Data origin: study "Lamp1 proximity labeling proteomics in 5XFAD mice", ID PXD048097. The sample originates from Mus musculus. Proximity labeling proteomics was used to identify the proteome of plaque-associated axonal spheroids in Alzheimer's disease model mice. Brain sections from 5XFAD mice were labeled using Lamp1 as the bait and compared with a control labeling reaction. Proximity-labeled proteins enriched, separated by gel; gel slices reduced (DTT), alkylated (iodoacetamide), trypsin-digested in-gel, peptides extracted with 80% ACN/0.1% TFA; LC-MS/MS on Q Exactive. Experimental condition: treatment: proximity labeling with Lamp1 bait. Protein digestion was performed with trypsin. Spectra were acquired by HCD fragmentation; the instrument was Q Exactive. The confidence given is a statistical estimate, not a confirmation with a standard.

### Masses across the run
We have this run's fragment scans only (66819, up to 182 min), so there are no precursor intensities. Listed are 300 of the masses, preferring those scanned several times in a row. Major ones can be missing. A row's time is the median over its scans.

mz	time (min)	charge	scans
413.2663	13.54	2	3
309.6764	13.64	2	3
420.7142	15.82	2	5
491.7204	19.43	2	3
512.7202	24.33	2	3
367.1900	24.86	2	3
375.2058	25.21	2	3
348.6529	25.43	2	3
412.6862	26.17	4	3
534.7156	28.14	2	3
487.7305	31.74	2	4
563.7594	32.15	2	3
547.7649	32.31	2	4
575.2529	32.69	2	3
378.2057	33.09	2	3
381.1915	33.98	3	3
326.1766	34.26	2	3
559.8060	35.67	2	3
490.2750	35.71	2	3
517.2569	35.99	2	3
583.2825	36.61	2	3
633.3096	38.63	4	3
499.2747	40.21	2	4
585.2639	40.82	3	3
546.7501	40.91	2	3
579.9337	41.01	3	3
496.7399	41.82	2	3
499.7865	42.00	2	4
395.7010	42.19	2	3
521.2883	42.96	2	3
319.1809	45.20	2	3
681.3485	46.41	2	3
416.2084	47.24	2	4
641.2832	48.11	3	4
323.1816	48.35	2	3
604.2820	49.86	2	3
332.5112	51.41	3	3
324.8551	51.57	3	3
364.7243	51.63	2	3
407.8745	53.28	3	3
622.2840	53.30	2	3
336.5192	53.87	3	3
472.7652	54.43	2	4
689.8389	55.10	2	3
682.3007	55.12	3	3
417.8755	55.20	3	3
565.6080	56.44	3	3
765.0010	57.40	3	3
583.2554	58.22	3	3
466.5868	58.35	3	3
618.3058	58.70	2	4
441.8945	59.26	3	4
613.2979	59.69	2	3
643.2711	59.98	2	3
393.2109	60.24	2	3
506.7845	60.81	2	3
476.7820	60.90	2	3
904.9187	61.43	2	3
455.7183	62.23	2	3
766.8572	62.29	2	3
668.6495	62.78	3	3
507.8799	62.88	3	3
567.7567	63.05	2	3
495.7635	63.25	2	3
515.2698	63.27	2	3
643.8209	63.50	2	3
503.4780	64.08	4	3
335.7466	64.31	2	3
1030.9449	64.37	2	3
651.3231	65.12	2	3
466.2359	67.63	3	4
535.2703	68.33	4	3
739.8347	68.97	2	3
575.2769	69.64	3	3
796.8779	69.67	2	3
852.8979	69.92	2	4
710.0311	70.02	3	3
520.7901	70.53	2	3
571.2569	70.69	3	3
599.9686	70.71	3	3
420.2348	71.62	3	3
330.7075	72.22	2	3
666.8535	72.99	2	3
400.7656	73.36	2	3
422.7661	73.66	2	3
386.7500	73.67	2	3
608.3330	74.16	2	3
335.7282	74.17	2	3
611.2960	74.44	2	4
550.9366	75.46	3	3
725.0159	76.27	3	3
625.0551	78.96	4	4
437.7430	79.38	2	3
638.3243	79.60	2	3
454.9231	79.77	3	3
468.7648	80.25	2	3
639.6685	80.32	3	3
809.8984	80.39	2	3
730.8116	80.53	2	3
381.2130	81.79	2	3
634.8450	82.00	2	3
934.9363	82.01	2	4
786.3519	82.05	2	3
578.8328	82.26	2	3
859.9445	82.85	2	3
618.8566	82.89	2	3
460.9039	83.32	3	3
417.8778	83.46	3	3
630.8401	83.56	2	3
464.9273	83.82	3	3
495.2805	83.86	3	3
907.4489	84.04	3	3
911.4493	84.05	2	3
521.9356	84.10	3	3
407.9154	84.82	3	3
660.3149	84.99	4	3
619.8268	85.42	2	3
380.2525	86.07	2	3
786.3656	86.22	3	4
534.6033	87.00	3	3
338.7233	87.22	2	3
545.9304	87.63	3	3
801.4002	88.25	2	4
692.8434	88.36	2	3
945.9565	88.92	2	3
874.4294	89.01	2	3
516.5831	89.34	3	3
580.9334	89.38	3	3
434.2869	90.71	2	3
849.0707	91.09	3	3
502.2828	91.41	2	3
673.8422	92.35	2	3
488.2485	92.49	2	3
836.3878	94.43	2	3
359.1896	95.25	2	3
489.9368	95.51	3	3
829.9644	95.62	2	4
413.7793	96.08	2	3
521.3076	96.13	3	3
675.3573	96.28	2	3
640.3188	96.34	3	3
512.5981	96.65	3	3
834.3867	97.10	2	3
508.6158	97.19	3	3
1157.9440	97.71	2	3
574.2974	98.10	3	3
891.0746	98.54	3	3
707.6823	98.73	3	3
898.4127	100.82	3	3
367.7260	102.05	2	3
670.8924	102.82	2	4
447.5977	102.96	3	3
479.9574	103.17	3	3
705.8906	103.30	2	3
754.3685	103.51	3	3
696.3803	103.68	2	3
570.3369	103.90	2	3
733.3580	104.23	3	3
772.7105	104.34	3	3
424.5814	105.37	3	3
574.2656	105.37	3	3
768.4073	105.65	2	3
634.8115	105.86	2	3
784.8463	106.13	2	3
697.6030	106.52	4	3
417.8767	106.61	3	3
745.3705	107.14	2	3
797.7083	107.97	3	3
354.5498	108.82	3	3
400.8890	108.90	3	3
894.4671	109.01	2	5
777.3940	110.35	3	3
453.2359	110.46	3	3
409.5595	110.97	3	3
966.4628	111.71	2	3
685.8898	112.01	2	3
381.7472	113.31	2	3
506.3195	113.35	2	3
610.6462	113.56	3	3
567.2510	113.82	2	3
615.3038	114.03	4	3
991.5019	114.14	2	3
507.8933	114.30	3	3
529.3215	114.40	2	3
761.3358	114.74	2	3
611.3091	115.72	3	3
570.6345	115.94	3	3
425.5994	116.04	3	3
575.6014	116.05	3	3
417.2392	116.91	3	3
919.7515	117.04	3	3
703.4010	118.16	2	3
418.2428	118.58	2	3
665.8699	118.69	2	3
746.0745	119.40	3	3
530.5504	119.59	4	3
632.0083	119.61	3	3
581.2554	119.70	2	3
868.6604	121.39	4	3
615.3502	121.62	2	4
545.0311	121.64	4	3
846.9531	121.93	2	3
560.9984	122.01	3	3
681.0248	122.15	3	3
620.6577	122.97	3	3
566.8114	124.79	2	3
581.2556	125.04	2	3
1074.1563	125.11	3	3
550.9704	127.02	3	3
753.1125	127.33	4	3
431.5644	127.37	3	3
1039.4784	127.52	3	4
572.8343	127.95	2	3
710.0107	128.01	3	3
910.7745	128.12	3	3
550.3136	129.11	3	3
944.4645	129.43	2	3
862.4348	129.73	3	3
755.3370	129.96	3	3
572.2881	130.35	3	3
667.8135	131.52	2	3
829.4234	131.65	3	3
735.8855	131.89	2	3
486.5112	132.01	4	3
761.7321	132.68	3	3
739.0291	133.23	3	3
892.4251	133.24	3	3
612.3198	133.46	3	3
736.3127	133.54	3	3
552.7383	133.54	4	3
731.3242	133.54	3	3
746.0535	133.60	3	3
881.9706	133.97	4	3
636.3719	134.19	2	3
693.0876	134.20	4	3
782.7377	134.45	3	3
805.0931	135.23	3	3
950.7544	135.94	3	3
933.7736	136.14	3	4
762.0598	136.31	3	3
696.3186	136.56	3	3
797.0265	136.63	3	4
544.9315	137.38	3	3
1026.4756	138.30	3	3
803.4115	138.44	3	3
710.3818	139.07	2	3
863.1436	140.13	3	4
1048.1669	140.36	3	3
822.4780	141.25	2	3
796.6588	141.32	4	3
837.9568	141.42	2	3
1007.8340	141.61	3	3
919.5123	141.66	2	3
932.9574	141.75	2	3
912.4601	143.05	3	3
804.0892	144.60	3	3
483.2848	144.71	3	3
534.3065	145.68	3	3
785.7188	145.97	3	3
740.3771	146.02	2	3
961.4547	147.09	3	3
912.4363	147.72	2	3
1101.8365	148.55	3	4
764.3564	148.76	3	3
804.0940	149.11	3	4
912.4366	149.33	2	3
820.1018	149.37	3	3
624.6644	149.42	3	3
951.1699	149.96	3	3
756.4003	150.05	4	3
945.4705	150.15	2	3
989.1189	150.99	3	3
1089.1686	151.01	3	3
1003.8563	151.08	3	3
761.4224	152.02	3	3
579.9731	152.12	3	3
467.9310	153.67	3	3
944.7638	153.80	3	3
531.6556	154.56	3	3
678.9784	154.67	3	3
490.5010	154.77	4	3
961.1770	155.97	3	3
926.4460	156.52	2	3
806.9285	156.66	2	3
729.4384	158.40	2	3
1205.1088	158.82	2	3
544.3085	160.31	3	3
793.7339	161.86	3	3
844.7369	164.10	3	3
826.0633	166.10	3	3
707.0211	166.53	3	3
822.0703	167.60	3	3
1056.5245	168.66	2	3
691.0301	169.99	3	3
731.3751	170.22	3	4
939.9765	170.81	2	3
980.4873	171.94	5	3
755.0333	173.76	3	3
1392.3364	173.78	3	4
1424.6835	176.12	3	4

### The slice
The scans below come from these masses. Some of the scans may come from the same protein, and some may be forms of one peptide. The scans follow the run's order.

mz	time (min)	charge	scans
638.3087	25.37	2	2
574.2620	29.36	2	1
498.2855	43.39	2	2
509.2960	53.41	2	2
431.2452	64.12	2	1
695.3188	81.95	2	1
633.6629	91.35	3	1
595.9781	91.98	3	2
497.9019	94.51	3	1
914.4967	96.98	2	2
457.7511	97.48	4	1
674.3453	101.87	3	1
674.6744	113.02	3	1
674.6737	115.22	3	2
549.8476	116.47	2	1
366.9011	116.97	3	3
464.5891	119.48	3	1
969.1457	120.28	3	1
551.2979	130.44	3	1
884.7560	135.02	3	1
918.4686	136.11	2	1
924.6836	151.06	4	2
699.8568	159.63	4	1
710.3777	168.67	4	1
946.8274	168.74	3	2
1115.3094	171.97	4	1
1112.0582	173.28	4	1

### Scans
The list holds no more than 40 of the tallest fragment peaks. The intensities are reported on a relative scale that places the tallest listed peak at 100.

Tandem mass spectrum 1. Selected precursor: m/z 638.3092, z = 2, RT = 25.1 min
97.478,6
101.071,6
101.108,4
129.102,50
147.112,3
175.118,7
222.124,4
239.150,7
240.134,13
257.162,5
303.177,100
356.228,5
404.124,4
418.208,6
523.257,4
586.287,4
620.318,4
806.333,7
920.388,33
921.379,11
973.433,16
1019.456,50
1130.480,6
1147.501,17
Suggested sequence: KQVNC[+57.0215]EVDQR
Probability correct: 0.99
Source protein: Acetyl-CoA carboxylase 1 (Acaca, Q5SWU9)
Matched peaks: [(101.071, "immonium Q"), (101.108, "a1"), (175.118, "y1"), (239.150, "b2-H2O"), (240.134, "b2-NH3"), (257.162, "b2"), (303.177, "y2"), (356.228, "b3"), (404.124, "internal NC[+57.0215]E"), (418.208, "y3"), (806.333, "y6"), (920.388, "y7"), (973.433, "b8"), (1019.456, "y8"), (1130.480, "y9-NH3"), (1147.501, "y9")]

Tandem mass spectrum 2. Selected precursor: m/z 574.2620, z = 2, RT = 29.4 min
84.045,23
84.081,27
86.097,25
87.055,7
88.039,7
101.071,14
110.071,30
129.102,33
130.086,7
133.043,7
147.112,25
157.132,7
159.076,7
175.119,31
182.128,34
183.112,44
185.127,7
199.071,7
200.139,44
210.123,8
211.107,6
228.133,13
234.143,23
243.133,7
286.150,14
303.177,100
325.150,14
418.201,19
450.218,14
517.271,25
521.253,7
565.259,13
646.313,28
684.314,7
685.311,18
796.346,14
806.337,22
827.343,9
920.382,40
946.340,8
Compared with scan 1, this peptide measures about 128.09 Da lighter. Shared peaks include that scan's y1, y2, y3, y6 and y7. Moved by the same mass: that scan's b3 to 228.133 (b2 here).
Suggested sequence: QVNC[+57.0215]EVDQR
Probability correct: 0.99
Source protein: Acetyl-CoA carboxylase 1 (Acaca, Q5SWU9)
Matched peaks: [(84.045, "immonium E-H2O"), (87.055, "immonium N"), (88.039, "immonium D"), (101.071, "a1"), (133.043, "immonium C(cam)"), (175.119, "y1"), (200.139, "a2"), (210.123, "b2-H2O"), (211.107, "b2-NH3"), (228.133, "b2"), (286.150, "y2-NH3"), (303.177, "y2"), (325.150, "b3-NH3"), (418.201, "y3"), (517.271, "y4"), (565.259, "p-H2O 2+"), (646.313, "y5"), (806.337, "y6"), (827.343, "b7-H2O"), (920.382, "y7")]

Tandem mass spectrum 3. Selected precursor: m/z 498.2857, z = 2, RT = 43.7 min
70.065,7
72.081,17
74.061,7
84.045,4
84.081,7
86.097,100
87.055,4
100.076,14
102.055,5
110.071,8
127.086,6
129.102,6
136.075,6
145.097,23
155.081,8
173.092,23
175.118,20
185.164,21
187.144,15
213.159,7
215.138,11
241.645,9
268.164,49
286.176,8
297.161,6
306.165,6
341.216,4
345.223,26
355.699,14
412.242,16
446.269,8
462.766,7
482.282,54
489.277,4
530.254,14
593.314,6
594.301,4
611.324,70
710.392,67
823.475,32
Suggested sequence: ATLVEHGIR
Probability correct: 0.99
Source protein: Acetyl-CoA carboxylase 1 (Acaca, Q5SWU9)
Matched peaks: [(72.081, "immonium V"), (74.061, "immonium T"), (84.045, "immonium E-H2O"), (86.097, "immonium L/I"), (102.055, "immonium E"), (110.071, "immonium H"), (145.097, "a2"), (155.081, "b2-H2O"), (173.092, "b2"), (175.118, "y1"), (185.164, "internal LV-CO"), (187.144, "internal TL-CO"), (213.159, "internal LV"), (215.138, "internal TL"), (241.645, "y4 2+"), (268.164, "b3-H2O"), (286.176, "b3"), (297.161, "y5-H2O 2+"), (306.165, "y5 2+"), (345.223, "y3"), (355.699, "y6 2+"), (412.242, "y7 2+"), (462.766, "y8 2+"), (482.282, "y4"), (489.277, "p-H2O 2+"), (593.314, "y5-H2O"), (594.301, "y5-NH3"), (611.324, "y5"), (710.392, "y6"), (823.475, "y7")]

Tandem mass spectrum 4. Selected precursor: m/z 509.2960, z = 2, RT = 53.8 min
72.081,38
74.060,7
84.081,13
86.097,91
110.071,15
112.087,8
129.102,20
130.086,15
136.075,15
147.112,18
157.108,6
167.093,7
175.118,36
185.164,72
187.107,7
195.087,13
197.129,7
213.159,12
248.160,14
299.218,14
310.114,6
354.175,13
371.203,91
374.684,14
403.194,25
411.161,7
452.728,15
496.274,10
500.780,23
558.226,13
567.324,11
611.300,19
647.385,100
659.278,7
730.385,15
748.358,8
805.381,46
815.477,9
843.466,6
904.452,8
Suggested sequence: RVDPVYIR
Probability correct: 0.99
Source protein: Acetyl-CoA carboxylase 1 (Acaca, Q5SWU9)
Matched peaks: [(72.081, "immonium V"), (86.097, "immonium L/I"), (112.087, "immonium R-NH3"), (136.075, "immonium Y"), (157.108, "y1-H2O"), (175.118, "y1"), (197.129, "internal PV"), (354.175, "b3-NH3"), (371.203, "b3"), (500.780, "p-NH3 2+"), (567.324, "b5"), (647.385, "y5"), (730.385, "b6"), (815.477, "a7"), (843.466, "b7")]

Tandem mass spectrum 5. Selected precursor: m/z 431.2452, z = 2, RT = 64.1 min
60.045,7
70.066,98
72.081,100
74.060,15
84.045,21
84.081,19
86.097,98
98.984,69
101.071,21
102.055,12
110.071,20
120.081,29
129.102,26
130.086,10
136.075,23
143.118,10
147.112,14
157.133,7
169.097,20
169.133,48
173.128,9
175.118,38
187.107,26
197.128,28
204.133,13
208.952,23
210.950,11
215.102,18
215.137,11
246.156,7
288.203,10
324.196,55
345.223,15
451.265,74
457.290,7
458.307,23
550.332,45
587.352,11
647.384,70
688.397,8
Relative to scan 4, the neutral mass is about 156.10 Da lighter. Recurring here: scan 4's y1 and y5. Moved by the same mass: that scan's b3 to 215.102 (b2 here).
Suggested sequence: VDPVYIR
Probability correct: 0.99
Source protein: Acetyl-CoA carboxylase 1 (Acaca, Q5SWU9)
Matched peaks: [(70.066, "immonium P"), (72.081, "immonium V"), (86.097, "immonium L/I"), (136.075, "immonium Y"), (169.133, "internal PV-CO"), (175.118, "y1"), (187.107, "a2"), (197.128, "internal PV"), (215.102, "b2"), (288.203, "y2"), (324.196, "y5 2+"), (451.265, "y3"), (550.332, "y4"), (647.384, "y5")]

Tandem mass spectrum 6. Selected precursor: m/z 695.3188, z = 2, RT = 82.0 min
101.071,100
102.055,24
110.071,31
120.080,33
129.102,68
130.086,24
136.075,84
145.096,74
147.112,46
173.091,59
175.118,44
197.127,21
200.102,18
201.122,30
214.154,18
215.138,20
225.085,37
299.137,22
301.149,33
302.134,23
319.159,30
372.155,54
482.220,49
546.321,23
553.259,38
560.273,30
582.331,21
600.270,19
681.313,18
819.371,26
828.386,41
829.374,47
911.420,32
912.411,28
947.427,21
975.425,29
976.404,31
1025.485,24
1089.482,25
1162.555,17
Suggested sequence: TAQ[+0.9840]IM[+15.9949]FQAYGDK
Probability correct: 0.40
Other contenders: TAQIM[+15.9949]FQ[+0.9840]AYGDK (confidence 0.35)
The site of the modification is ambiguous.
Source protein: Acetyl-CoA carboxylase 1 (Acaca, Q5SWU9), if the peptide is right
Matched peaks for the first candidate: [(101.071, "immonium Q"), (120.080, "immonium F"), (129.102, "y1-H2O"), (130.086, "y1-NH3"), (136.075, "immonium Y"), (145.096, "a2"), (147.112, "y1"), (173.091, "b2"), (200.102, "internal QA"), (301.149, "y3-H2O"), (302.134, "b3"), (319.159, "y3"), (482.220, "y4"), (553.259, "y5"), (600.270, "y10-H2O 2+"), (681.313, "y6"), (819.371, "b7-H2O"), (828.386, "y7"), (911.420, "y8-CH4SO"), (975.425, "y8")]

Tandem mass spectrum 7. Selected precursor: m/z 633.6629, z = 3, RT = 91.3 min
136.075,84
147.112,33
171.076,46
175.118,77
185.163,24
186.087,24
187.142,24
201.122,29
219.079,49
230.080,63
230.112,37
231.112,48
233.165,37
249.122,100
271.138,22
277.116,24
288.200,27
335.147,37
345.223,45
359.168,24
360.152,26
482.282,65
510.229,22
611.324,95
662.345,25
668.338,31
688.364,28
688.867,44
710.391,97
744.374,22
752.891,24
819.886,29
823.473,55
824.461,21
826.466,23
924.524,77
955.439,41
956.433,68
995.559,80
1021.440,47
Relative to scan 3, the neutral mass is about 903.41 Da heavier. The peaks in common include that scan's y1, y3, y4, y5, y6 and y7.
Suggested sequence: EFTQQNK[+27.9949]ATLVEHGIR
Probability correct: 0.85
Source protein: Acetyl-CoA carboxylase 1 (Acaca, Q5SWU9)
Matched peaks: [(175.118, "y1"), (230.112, "internal TQ"), (249.122, "a2"), (271.138, "internal NK[+27.9949]"), (277.116, "b2"), (288.200, "y2"), (345.223, "y3"), (360.152, "b3-H2O"), (482.282, "y4"), (611.324, "y5"), (688.867, "y12-NH3 2+"), (710.391, "y6"), (752.891, "y13-NH3 2+"), (823.473, "y7"), (924.524, "y8"), (995.559, "y9")]

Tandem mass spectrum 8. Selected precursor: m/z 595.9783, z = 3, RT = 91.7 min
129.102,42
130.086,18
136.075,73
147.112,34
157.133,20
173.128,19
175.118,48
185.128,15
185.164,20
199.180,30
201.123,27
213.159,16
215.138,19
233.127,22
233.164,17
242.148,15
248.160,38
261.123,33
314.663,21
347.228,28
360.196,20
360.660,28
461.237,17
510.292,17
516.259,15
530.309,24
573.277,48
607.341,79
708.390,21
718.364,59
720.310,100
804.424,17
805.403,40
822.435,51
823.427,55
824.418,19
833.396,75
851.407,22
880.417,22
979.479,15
Suggested sequence: Q[+0.9840]GPLHGM[+15.9949]LINTPYVTK
Probability correct: 0.95
Source protein: Acetyl-CoA carboxylase 1 (Acaca, Q5SWU9)
Matched peaks: [(129.102, "y1-H2O"), (130.086, "y1-NH3"), (136.075, "immonium Y"), (147.112, "y1"), (173.128, "internal VT-CO"), (201.123, "internal VT"), (233.127, "internal PY-CO"), (248.160, "y2"), (261.123, "internal PY"), (347.228, "y3"), (360.660, "b7-H2O 2+"), (461.237, "internal TPYV"), (510.292, "y4"), (516.259, "b5-H2O"), (573.277, "b6-H2O"), (607.341, "y5"), (708.390, "y6"), (720.310, "b7-H2O"), (804.424, "y7-H2O"), (805.403, "y7-NH3"), (822.435, "y7"), (833.396, "b8-H2O"), (851.407, "b8")]

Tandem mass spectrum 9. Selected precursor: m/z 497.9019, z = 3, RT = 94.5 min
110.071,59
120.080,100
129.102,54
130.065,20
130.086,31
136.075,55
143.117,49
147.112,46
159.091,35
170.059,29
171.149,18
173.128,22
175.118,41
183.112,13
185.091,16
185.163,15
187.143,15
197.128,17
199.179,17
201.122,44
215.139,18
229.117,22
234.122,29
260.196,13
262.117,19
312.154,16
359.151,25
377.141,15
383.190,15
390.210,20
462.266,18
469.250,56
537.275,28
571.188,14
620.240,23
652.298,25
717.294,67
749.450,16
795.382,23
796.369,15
Suggested sequence: NFDLTAIPC[+47.9847]ANHK
Probability correct: 0.90
Source protein: Acetyl-CoA carboxylase 1 (Acaca, Q5SWU9)
Matched peaks: [(110.071, "immonium H"), (120.080, "immonium F"), (129.102, "y1-H2O"), (130.086, "y1-NH3"), (147.112, "y1"), (187.143, "internal LT-CO"), (197.128, "internal LT-H2O"), (201.122, "internal DL-CO"), (215.139, "internal LT"), (229.117, "internal DL"), (234.122, "a2"), (262.117, "b2"), (359.151, "y6 2+"), (377.141, "b3"), (469.250, "y4"), (571.188, "internal PC[+47.9847]ANH"), (620.240, "y5"), (717.294, "y6")]

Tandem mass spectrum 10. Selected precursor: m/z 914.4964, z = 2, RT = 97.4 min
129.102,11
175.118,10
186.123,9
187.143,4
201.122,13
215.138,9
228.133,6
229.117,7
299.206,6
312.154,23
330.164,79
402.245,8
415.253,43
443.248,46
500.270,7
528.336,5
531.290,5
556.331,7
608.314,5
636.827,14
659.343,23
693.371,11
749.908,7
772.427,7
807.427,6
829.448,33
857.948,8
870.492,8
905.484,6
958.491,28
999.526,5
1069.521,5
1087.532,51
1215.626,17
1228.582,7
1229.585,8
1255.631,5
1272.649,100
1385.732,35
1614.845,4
Suggested sequence: ITDIIGKEEGLGAENLR
Probability correct: 0.99
Source protein: Acetyl-CoA carboxylase 1 (Acaca, Q5SWU9)
Matched peaks: [(175.118, "y1"), (186.123, "internal GK"), (187.143, "a2"), (201.122, "internal DI-CO"), (215.138, "b2"), (228.133, "internal NL"), (229.117, "internal DI"), (299.206, "internal IGK"), (312.154, "b3-H2O"), (330.164, "b3"), (402.245, "y3"), (415.253, "a4"), (443.248, "b4"), (500.270, "b9 2+"), (528.336, "a5"), (531.290, "y4"), (556.331, "b5"), (608.314, "y11 2+"), (636.827, "y12 2+"), (659.343, "y6"), (693.371, "y13 2+"), (749.908, "y14 2+"), (772.427, "y7"), (807.427, "y15 2+"), (829.448, "y8"), (857.948, "y16 2+"), (870.492, "b8"), (905.484, "p-H2O 2+"), (958.491, "y9"), (999.526, "b9"), (1069.521, "y10-H2O"), (1087.532, "y10"), (1215.626, "y11"), (1255.631, "y12-NH3"), (1272.649, "y12"), (1385.732, "y13")]

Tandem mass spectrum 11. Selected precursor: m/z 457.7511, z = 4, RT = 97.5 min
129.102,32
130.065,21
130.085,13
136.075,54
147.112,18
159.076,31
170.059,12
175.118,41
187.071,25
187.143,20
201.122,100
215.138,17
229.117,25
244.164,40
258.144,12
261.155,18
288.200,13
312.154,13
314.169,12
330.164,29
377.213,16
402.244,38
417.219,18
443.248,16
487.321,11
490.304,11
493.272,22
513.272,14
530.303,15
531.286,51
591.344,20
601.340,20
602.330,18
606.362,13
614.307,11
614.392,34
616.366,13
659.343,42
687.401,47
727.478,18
Same neutral mass as scan 10, in a different charge state and at about the same time. The peaks in common include scan 10's b2, b3, b4, y1, y3, y4 and y6.
Suggested sequence: ITDIIGKEEGLGAENLR
Probability correct: 0.99
Source protein: Acetyl-CoA carboxylase 1 (Acaca, Q5SWU9)
Matched peaks: [(175.118, "y1"), (187.143, "a2"), (215.138, "b2"), (288.200, "y2"), (312.154, "b3-H2O"), (330.164, "b3"), (402.244, "y3"), (443.248, "b4"), (513.272, "y4-H2O"), (531.286, "y4"), (659.343, "y6")]
Probable co-eluting peptide: HLEIIYAINQR, 3+, precursor 457.26. Ions: y3 417.219, b4 493.272, y4 530.303, y5 601.340, b5 606.362

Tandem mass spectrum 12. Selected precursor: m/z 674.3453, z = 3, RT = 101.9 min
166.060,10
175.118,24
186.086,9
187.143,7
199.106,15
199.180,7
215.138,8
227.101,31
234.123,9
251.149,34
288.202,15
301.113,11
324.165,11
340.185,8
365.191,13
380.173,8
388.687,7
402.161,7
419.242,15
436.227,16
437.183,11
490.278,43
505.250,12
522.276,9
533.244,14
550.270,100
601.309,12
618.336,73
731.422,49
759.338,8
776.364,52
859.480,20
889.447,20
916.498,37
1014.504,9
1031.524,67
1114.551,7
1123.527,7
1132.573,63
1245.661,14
Suggested sequence: IHNANPELTDGQIQAMLR
Probability correct: 0.99
Source protein: Acetyl-CoA carboxylase 1 (Acaca, Q5SWU9)
Matched peaks: [(175.118, "y1"), (186.086, "internal NA"), (187.143, "internal LT-CO"), (199.106, "internal PE-CO"), (215.138, "internal LT"), (227.101, "internal PE"), (251.149, "b2"), (288.202, "y2"), (301.113, "internal DGQ"), (324.165, "b6 2+"), (340.185, "internal PEL"), (365.191, "b3"), (380.173, "b7-NH3 2+"), (388.687, "b7 2+"), (402.161, "internal TDGQ"), (419.242, "y3"), (436.227, "b4"), (490.278, "y4"), (522.276, "a5"), (533.244, "b5-NH3"), (550.270, "b5"), (601.309, "y5-NH3"), (618.336, "y5"), (731.422, "y6"), (759.338, "b7-NH3"), (776.364, "b7"), (859.480, "y7"), (889.447, "b8"), (916.498, "y8"), (1014.504, "y9-NH3"), (1031.524, "y9"), (1132.573, "y10"), (1245.661, "y11")]

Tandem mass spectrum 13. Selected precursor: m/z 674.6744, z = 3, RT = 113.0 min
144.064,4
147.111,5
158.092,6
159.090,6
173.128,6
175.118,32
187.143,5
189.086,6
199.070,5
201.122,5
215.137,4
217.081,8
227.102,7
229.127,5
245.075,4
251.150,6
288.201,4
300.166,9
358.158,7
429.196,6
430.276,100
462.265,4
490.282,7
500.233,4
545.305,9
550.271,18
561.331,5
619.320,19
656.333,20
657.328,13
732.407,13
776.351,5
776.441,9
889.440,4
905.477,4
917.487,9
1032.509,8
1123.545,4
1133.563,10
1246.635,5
Compared with scan 12, this peptide measures about 0.99 Da heavier. Shared peaks include that scan's b2, b5, b8, y1, y2 and y4. Shifted by that mass: that scan's y5 to 619.320, y6 to 732.407, y8 to 917.487, y9 to 1032.509, y10 to 1133.563.
Suggested sequence: IHNANPELTDGQIQ[+0.9840]AMLR
Probability correct: 0.99
Source protein: Acetyl-CoA carboxylase 1 (Acaca, Q5SWU9)
Matched peaks: [(158.092, "y1-NH3"), (175.118, "y1"), (251.150, "b2"), (288.201, "y2"), (490.282, "y4"), (550.271, "b5"), (619.320, "y5"), (732.407, "y6"), (889.440, "b8"), (917.487, "y8"), (1032.509, "y9"), (1133.563, "y10"), (1246.635, "y11")]

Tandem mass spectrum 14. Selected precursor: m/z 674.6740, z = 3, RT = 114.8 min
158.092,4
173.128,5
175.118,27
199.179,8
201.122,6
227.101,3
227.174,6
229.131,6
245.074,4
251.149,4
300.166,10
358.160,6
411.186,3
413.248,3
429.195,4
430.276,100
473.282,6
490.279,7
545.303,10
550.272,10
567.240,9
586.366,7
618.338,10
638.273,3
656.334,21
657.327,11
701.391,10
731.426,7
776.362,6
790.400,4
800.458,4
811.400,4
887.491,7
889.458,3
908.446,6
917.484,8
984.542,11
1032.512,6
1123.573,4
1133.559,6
Same precursor as scan 13, but 2 min later. A modification may sit on another residue here, which would move the fragments between the two sites. Recurring here: scan 13's b2, b5, b8, y1, y4, y8, y9 and y10.
Suggested sequence: IHNANPELTDGQ[+0.9840]IQAMLR
Probability correct: 0.95
Source protein: Acetyl-CoA carboxylase 1 (Acaca, Q5SWU9)
Matched peaks: [(158.092, "y1-NH3"), (175.118, "y1"), (251.149, "b2"), (490.279, "y4"), (550.272, "b5"), (618.338, "y5"), (731.426, "y6"), (776.362, "b7"), (889.458, "b8"), (917.484, "y8"), (1032.512, "y9"), (1133.559, "y10")]

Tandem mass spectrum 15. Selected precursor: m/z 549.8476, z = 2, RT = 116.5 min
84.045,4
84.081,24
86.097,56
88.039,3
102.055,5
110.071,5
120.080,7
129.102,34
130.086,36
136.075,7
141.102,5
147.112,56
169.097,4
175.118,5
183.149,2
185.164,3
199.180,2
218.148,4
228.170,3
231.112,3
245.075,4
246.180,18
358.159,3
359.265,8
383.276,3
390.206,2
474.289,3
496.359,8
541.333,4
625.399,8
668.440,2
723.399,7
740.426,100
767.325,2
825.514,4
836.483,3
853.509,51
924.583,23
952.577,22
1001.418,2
Suggested sequence: RLLLEDLVK
Probability correct: 0.99
Source protein: Acetyl-CoA carboxylase 1 (Acaca, Q5SWU9)
Matched peaks: [(84.045, "immonium E-H2O"), (84.081, "immonium K-NH3"), (86.097, "immonium L/I"), (88.039, "immonium D"), (102.055, "immonium E"), (129.102, "y1-H2O"), (130.086, "y1-NH3"), (147.112, "y1"), (228.170, "y2-H2O"), (245.075, "internal ED"), (246.180, "y2"), (358.159, "internal LED"), (359.265, "y3"), (383.276, "b3"), (474.289, "y4"), (496.359, "b4"), (541.333, "p-NH3 2+"), (625.399, "b5"), (723.399, "b6-NH3"), (740.426, "b6"), (825.514, "a7"), (836.483, "b7-NH3"), (853.509, "b7"), (924.583, "a8"), (952.577, "b8")]

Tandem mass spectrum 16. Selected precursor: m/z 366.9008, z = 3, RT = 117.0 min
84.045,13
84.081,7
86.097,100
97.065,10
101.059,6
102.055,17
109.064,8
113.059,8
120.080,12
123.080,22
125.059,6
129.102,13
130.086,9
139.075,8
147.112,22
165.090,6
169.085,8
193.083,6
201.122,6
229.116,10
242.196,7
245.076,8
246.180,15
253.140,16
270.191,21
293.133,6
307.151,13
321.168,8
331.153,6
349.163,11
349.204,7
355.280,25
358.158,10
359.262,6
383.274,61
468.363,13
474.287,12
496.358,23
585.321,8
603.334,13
The same neutral mass as scan 15, at another charge and at about the same time. The peaks in common include scan 15's b3, b4, y1, y2, y3 and y4.
Suggested sequence: RLLLEDLVK
Probability correct: 0.99
Source protein: Acetyl-CoA carboxylase 1 (Acaca, Q5SWU9)
Matched peaks: [(84.045, "immonium E-H2O"), (84.081, "immonium K-NH3"), (86.097, "immonium L/I"), (102.055, "immonium E"), (129.102, "y1-H2O"), (130.086, "y1-NH3"), (147.112, "y1"), (201.122, "internal DL-CO"), (229.116, "internal DL"), (242.196, "a2"), (245.076, "internal ED"), (246.180, "y2"), (270.191, "b2"), (355.280, "a3"), (358.158, "internal LED"), (359.262, "y3"), (383.274, "b3"), (468.363, "a4"), (474.287, "y4"), (496.358, "b4"), (585.321, "y5-H2O"), (603.334, "y5")]

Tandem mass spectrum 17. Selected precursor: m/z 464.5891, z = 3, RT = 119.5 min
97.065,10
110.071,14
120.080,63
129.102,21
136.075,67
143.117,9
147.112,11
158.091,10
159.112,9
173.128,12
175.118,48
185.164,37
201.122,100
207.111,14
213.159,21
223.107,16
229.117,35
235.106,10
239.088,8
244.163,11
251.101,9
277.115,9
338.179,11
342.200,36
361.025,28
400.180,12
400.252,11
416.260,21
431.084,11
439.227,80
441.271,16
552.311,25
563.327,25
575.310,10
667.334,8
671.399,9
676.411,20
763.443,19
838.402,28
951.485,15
Suggested sequence: DIIVIGNDITYR
Probability correct: 0.99
Source protein: Acetyl-CoA carboxylase 1 (Acaca, Q5SWU9)
Matched peaks: [(136.075, "immonium Y"), (158.091, "y1-NH3"), (175.118, "y1"), (185.164, "internal IV-CO"), (201.122, "a2"), (213.159, "internal IV"), (229.117, "b2"), (338.179, "y2"), (342.200, "b3"), (400.180, "internal IGND"), (439.227, "y3"), (441.271, "b4"), (552.311, "y4"), (667.334, "y5"), (838.402, "y7"), (951.485, "y8")]
Probable co-eluting peptide: YSLFGALR, 2+, precursor 463.76. Ions: b2 251.101, y4 416.260, y5 563.327, y6 676.411, y7 763.443

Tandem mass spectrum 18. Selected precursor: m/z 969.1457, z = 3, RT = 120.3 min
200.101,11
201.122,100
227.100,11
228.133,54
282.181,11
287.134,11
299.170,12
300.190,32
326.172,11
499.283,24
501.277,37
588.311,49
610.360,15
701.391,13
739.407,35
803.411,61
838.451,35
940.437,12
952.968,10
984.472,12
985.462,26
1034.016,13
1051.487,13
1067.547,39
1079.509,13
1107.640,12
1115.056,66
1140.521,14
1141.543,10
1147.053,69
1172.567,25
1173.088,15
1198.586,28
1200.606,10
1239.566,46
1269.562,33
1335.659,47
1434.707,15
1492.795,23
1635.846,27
Suggested sequence: SLVQANPEVAM[+15.9949]DSIVHMTQHISPTQR
Probability correct: 0.99
Source protein: Acetyl-CoA carboxylase 1 (Acaca, Q5SWU9)
Matched peaks: [(200.101, "internal QA"), (201.122, "b2"), (227.100, "internal PE"), (228.133, "internal VQ"), (282.181, "b3-H2O"), (299.170, "internal VQA"), (300.190, "b3"), (326.172, "internal PEV"), (499.283, "b5"), (501.277, "y4"), (588.311, "y5"), (701.391, "y6"), (838.451, "y7"), (940.437, "y16-NH3 2+"), (984.472, "y17 2+"), (1034.016, "y18 2+"), (1067.547, "y9"), (1115.056, "y20-CH4SO 2+"), (1147.053, "y20 2+"), (1198.586, "y10"), (1335.659, "y11"), (1434.707, "y12")]

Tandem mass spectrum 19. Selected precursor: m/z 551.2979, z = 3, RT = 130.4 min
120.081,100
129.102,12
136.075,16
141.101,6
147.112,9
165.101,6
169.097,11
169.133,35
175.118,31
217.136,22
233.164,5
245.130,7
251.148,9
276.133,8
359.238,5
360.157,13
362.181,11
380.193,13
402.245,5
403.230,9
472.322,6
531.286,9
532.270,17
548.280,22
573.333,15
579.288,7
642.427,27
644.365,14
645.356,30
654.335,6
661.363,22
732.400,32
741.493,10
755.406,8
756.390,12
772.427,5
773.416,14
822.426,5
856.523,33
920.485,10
Suggested sequence: HLEPALAFQLELN[+0.9840]R
Probability correct: 0.90
Other contenders: HLEPALAFQ[+0.9840]LELNR (confidence 0.05)
The site of the modification is ambiguous.
Source protein: Acetyl-CoA carboxylase 1 (Acaca, Q5SWU9)
Matched peaks for the first candidate: [(120.081, "immonium F"), (141.101, "internal PA-CO"), (169.097, "internal PA"), (175.118, "y1"), (251.148, "b2"), (276.133, "internal FQ"), (362.181, "b3-H2O"), (380.193, "b3"), (403.230, "y3"), (532.270, "y4"), (548.280, "b5"), (645.356, "y5"), (661.363, "b6"), (732.400, "b7"), (755.406, "y6-H2O"), (756.390, "y6-NH3"), (773.416, "y6"), (920.485, "y7")]

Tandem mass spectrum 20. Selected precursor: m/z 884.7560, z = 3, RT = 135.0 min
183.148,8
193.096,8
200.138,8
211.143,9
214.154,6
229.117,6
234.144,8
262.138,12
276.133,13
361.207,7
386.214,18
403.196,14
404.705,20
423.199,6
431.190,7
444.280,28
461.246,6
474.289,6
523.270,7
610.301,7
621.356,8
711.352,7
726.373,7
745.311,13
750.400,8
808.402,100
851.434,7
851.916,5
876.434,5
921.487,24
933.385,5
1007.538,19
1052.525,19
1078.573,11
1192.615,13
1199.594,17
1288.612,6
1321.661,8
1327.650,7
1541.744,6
Suggested sequence: QLKDNTC[+47.9847]VVEFQFMLPTSHPNR
Probability correct: 0.30
Source protein: Acetyl-CoA carboxylase 1 (Acaca, Q5SWU9), if the peptide is right
Matched peaks: [(183.148, "internal LP-CO"), (211.143, "internal LP"), (214.154, "a2"), (229.117, "internal VE"), (262.138, "y4 2+"), (276.133, "internal FQ"), (386.214, "y3"), (404.705, "y7 2+"), (423.199, "internal FQF"), (461.246, "y8 2+"), (523.270, "y4"), (610.301, "y5"), (711.352, "y6"), (808.402, "y7"), (851.916, "y14 2+"), (921.487, "y8"), (933.385, "b8-NH3"), (1052.525, "y9"), (1199.594, "y10"), (1327.650, "y11")]

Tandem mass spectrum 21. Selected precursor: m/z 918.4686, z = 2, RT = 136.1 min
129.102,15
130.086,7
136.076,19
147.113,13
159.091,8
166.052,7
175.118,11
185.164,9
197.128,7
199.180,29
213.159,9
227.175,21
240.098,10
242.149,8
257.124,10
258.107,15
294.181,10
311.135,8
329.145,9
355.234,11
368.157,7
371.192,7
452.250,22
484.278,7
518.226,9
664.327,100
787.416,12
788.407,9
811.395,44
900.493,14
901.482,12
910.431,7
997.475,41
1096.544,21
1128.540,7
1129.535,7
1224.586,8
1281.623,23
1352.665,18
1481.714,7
Suggested sequence: IIQQ[+0.9840]AGQVWFPDSAFK
Probability correct: 0.99
Source protein: Acetyl-CoA carboxylase 1 (Acaca, Q5SWU9)
Matched peaks: [(129.102, "y1-H2O"), (130.086, "y1-NH3"), (147.113, "y1"), (159.091, "immonium W"), (199.180, "a2"), (227.175, "b2"), (242.149, "internal IQ"), (257.124, "internal AGQ"), (258.107, "internal QQ[+0.9840]"), (294.181, "y2"), (329.145, "internal QQ[+0.9840]A"), (355.234, "b3"), (371.192, "internal IQQ[+0.9840]"), (452.250, "y4"), (484.278, "b4"), (518.226, "internal PDSAF"), (664.327, "y6"), (811.395, "y7"), (997.475, "y8"), (1096.544, "y9"), (1281.623, "y11"), (1352.665, "y12"), (1481.714, "y13")]

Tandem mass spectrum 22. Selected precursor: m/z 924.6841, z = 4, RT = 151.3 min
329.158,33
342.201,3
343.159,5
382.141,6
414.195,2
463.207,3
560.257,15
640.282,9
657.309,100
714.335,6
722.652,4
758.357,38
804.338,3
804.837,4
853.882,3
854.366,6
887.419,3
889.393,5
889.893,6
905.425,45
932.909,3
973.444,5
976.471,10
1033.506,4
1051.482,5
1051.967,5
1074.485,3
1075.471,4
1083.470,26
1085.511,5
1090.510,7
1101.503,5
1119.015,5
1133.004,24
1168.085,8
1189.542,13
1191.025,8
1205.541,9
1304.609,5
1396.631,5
Suggested sequence: M[+15.9949]SFASNLNHYGMTHVASVSDVLLDNAFTPPC[+57.0215]QR
Probability correct: 0.80
Other contenders: MSFASNLNHYGM[+15.9949]THVASVSDVLLDNAFTPPC[+57.0215]QR (confidence 0.15)
The site of the modification is ambiguous.
Source protein: Acetyl-CoA carboxylase 1 (Acaca, Q5SWU9)
Matched peaks for the first candidate: [(329.158, "y5 2+"), (342.201, "internal LLD"), (343.159, "internal LDN"), (382.141, "b3"), (414.195, "internal LDNA"), (463.207, "y3"), (560.257, "y4"), (640.282, "y5-NH3"), (657.309, "y5"), (722.652, "b20 3+"), (758.357, "y6"), (804.338, "b14 2+"), (804.837, "b14 2+ 13C"), (853.882, "b15 2+"), (887.419, "y7-H2O"), (889.393, "b16 2+"), (889.893, "b16 2+ 13C"), (905.425, "y7"), (932.909, "b17 2+"), (973.444, "b18-H2O 2+"), (976.471, "y8"), (1083.470, "b20 2+"), (1090.510, "y9"), (1133.004, "b21 2+"), (1189.542, "b22 2+"), (1205.541, "y10")]

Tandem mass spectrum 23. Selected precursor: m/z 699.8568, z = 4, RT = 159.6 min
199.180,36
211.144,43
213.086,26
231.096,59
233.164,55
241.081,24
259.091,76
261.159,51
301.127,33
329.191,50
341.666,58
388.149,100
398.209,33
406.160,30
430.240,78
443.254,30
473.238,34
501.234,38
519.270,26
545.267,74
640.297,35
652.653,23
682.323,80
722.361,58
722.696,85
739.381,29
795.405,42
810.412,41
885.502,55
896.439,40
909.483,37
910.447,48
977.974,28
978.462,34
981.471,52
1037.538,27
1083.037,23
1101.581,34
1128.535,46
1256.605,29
Suggested sequence: EEFLIPIYHQ[+0.9840]VAVQFADLHDTPGR
Probability correct: 0.80
Other contenders: EEFLIPIYHQVAVQ[+0.9840]FADLHDTPGR (confidence 0.10)
The site of the modification is ambiguous.
Source protein: Acetyl-CoA carboxylase 1 (Acaca, Q5SWU9)
Matched peaks for the first candidate: [(211.144, "internal IP"), (231.096, "a2"), (233.164, "internal FL-CO"), (241.081, "b2-H2O"), (259.091, "b2"), (261.159, "internal FL"), (301.127, "internal YH"), (329.191, "y3"), (341.666, "y6 2+"), (388.149, "b3-H2O"), (398.209, "y7 2+"), (406.160, "b3"), (430.240, "y4"), (501.234, "b4-H2O"), (545.267, "y5"), (682.323, "y6"), (722.361, "y19 3+"), (722.696, "y19 3+ 13C"), (795.405, "y7"), (896.439, "y16 2+"), (910.447, "y8"), (977.974, "y17 2+"), (981.471, "y9"), (1083.037, "y19 2+"), (1128.535, "y10"), (1256.605, "y11")]

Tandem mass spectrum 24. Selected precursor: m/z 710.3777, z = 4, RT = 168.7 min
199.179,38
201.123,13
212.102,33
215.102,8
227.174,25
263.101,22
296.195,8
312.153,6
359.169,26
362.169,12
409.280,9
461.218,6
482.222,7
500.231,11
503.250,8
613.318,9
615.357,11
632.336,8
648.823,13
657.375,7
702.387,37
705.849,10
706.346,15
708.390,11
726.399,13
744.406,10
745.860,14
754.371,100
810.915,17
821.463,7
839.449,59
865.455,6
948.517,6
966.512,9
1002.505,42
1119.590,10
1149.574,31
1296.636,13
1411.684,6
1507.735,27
Suggested sequence: LILSETSIFDVLPNFFYHSNQVVR
Probability correct: 0.99
Source protein: Acetyl-CoA carboxylase 1 (Acaca, Q5SWU9)
Matched peaks: [(199.179, "a2"), (201.123, "internal LS"), (212.102, "internal PN"), (215.102, "internal DV"), (227.174, "b2"), (263.101, "internal FD"), (359.169, "internal PNF"), (362.169, "internal FDV"), (409.280, "b4-H2O"), (503.250, "y12 3+"), (615.357, "y5"), (648.823, "y10 2+"), (657.375, "b6"), (702.387, "y6"), (705.849, "y11 2+"), (706.346, "y11 2+ 13C"), (726.399, "b7-H2O"), (744.406, "b7"), (745.860, "y12-NH3 2+"), (754.371, "y12 2+"), (810.915, "y13 2+"), (839.449, "y7"), (1002.505, "y8"), (1119.590, "b10"), (1149.574, "y9"), (1296.636, "y10"), (1507.735, "y12")]

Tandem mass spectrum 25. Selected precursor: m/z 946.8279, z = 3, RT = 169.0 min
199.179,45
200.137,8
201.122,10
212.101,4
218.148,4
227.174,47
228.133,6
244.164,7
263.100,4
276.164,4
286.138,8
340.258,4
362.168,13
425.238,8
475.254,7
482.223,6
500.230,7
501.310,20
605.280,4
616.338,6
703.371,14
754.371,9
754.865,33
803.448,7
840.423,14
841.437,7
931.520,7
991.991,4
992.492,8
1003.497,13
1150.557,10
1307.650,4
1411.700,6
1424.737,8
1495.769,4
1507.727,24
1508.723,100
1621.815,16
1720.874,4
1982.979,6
Same neutral mass as scan 24, in a different charge state and at about the same time. Shared peaks include that scan's b2, y12 and y12 2+.
Suggested sequence: LILSETSIFDVLPNFFYHSNQVVR
Probability correct: 0.60
Source protein: Acetyl-CoA carboxylase 1 (Acaca, Q5SWU9), if the peptide is right
Matched peaks: [(199.179, "a2"), (227.174, "b2"), (340.258, "b3"), (362.168, "internal FDV"), (425.238, "internal DVLP"), (475.254, "internal IFDV"), (501.310, "y4"), (754.371, "y12 2+"), (1507.727, "y12")]

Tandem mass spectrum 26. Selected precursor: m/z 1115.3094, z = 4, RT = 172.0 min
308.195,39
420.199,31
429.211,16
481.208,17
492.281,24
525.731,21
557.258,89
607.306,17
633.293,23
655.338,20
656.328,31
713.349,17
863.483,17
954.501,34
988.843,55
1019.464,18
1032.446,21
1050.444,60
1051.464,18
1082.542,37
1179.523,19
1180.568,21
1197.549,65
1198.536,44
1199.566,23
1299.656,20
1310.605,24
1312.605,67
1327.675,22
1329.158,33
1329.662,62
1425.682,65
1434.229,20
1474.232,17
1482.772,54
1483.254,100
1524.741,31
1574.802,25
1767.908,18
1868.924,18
Suggested sequence: LWESM[+15.9949]STQAFLPSPPLPSDILTYTELVLDDQGQLVHMNR
Probability correct: 0.90
Source protein: Acetyl-CoA carboxylase 1 (Acaca, Q5SWU9)
Matched peaks: [(308.195, "internal PPL"), (420.199, "y3"), (429.211, "b3"), (492.281, "internal PSPPL"), (557.258, "y4"), (607.306, "internal PPLPSD"), (656.328, "y5"), (713.349, "y12 2+"), (954.501, "y8"), (988.843, "y26 3+"), (1032.446, "b9-H2O"), (1050.444, "b9"), (1082.542, "y9"), (1179.523, "b10-H2O"), (1180.568, "y10-NH3"), (1310.605, "b11"), (1312.605, "y11"), (1329.158, "y23 2+"), (1329.662, "y23 2+ 13C"), (1425.682, "y12"), (1434.229, "y25 2+"), (1474.232, "y26-NH3 2+"), (1482.772, "y26 2+"), (1524.741, "y13"), (1574.802, "y28 2+")]

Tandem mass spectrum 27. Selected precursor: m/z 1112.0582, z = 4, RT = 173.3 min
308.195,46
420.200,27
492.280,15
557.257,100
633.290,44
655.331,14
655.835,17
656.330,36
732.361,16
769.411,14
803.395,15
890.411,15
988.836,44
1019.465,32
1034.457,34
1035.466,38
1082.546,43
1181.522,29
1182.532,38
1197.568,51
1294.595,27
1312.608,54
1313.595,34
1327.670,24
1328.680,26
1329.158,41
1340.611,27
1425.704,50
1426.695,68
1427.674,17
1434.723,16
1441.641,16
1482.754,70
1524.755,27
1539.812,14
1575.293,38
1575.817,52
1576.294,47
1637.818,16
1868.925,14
Suggested sequence: LWESMSTQAFLPSPPLPSDILTYTELVLDDQGQLVHMNR isolated at M+3
Probability correct: 0.90
Source protein: Acetyl-CoA carboxylase 1 (Acaca, Q5SWU9)
Matched peaks: [(308.195, "internal PPL"), (420.200, "y3"), (492.280, "internal PSPPL"), (557.257, "y4"), (656.330, "y5"), (769.411, "y6"), (988.836, "y26 3+"), (1034.457, "b9"), (1035.466, "b9 13C"), (1082.546, "y9"), (1181.522, "b10"), (1182.532, "b10 13C"), (1197.568, "y10"), (1294.595, "b11"), (1312.608, "y11"), (1329.158, "y23 2+"), (1482.754, "y26 2+"), (1524.755, "y13"), (1637.818, "y14")]

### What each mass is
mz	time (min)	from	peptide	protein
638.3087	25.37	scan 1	KQVNC[+57.0215]EVDQR	Acaca
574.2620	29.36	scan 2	QVNC[+57.0215]EVDQR	Acaca
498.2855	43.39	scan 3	ATLVEHGIR	Acaca
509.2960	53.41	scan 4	RVDPVYIR	Acaca
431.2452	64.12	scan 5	VDPVYIR	Acaca
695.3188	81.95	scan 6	TAQ[+0.9840]IM[+15.9949]FQAYGDK (only a guess)	Acaca, if the peptide is right
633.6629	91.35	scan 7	EFTQQNK[+27.9949]ATLVEHGIR	Acaca
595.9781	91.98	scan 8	Q[+0.9840]GPLHGM[+15.9949]LINTPYVTK	Acaca
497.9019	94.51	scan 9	NFDLTAIPC[+47.9847]ANHK	Acaca
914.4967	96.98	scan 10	ITDIIGKEEGLGAENLR	Acaca
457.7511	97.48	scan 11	ITDIIGKEEGLGAENLR	Acaca
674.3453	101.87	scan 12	IHNANPELTDGQIQAMLR	Acaca
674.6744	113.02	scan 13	IHNANPELTDGQIQ[+0.9840]AMLR	Acaca
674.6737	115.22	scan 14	IHNANPELTDGQ[+0.9840]IQAMLR	Acaca
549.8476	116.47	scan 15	RLLLEDLVK	Acaca
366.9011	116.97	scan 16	RLLLEDLVK	Acaca
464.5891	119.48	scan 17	DIIVIGNDITYR	Acaca
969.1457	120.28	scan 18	SLVQANPEVAM[+15.9949]DSIVHMTQHISPTQR	Acaca
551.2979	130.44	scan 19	HLEPALAFQLELN[+0.9840]R (site uncertain)	Acaca
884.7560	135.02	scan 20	QLKDNTC[+47.9847]VVEFQFMLPTSHPNR (only a guess)	Acaca, if the peptide is right
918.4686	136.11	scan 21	IIQQ[+0.9840]AGQVWFPDSAFK	Acaca
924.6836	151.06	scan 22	M[+15.9949]SFASNLNHYGMTHVASVSDVLLDNAFTPPC[+57.0215]QR (site uncertain)	Acaca
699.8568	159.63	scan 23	EEFLIPIYHQ[+0.9840]VAVQFADLHDTPGR (site uncertain)	Acaca
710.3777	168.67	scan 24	LILSETSIFDVLPNFFYHSNQVVR	Acaca
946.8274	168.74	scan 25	LILSETSIFDVLPNFFYHSNQVVR (uncertain)	Acaca, if the peptide is right
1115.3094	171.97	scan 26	LWESM[+15.9949]STQAFLPSPPLPSDILTYTELVLDDQGQLVHMNR	Acaca
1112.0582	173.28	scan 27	LWESMSTQAFLPSPPLPSDILTYTELVLDDQGQLVHMNR isolated at M+3	Acaca

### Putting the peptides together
- Scans 1, 2, 3, 4, 5, 7, 8, 9, 10, 11, 12, 13, 14, 15, 16, 17, 18, 19, 21, 22, 23, 24, 26 and 27: 19 peptides of Acetyl-CoA carboxylase 1 (Acaca, Q5SWU9). These scans cover residues 1122-1145, 1199-1231, 1309-1324, 1337-1346, 1371-1384, 1387-1399, 1564-1579, 1611-1649, 1675-1686, 1781-1797, 2009-2024, 2138-2145, 2171-2194, 2220-2228, 2231-2248 and 2305-2330 of its 2345 residues. Scans 6, 20 and 25 may belong here too.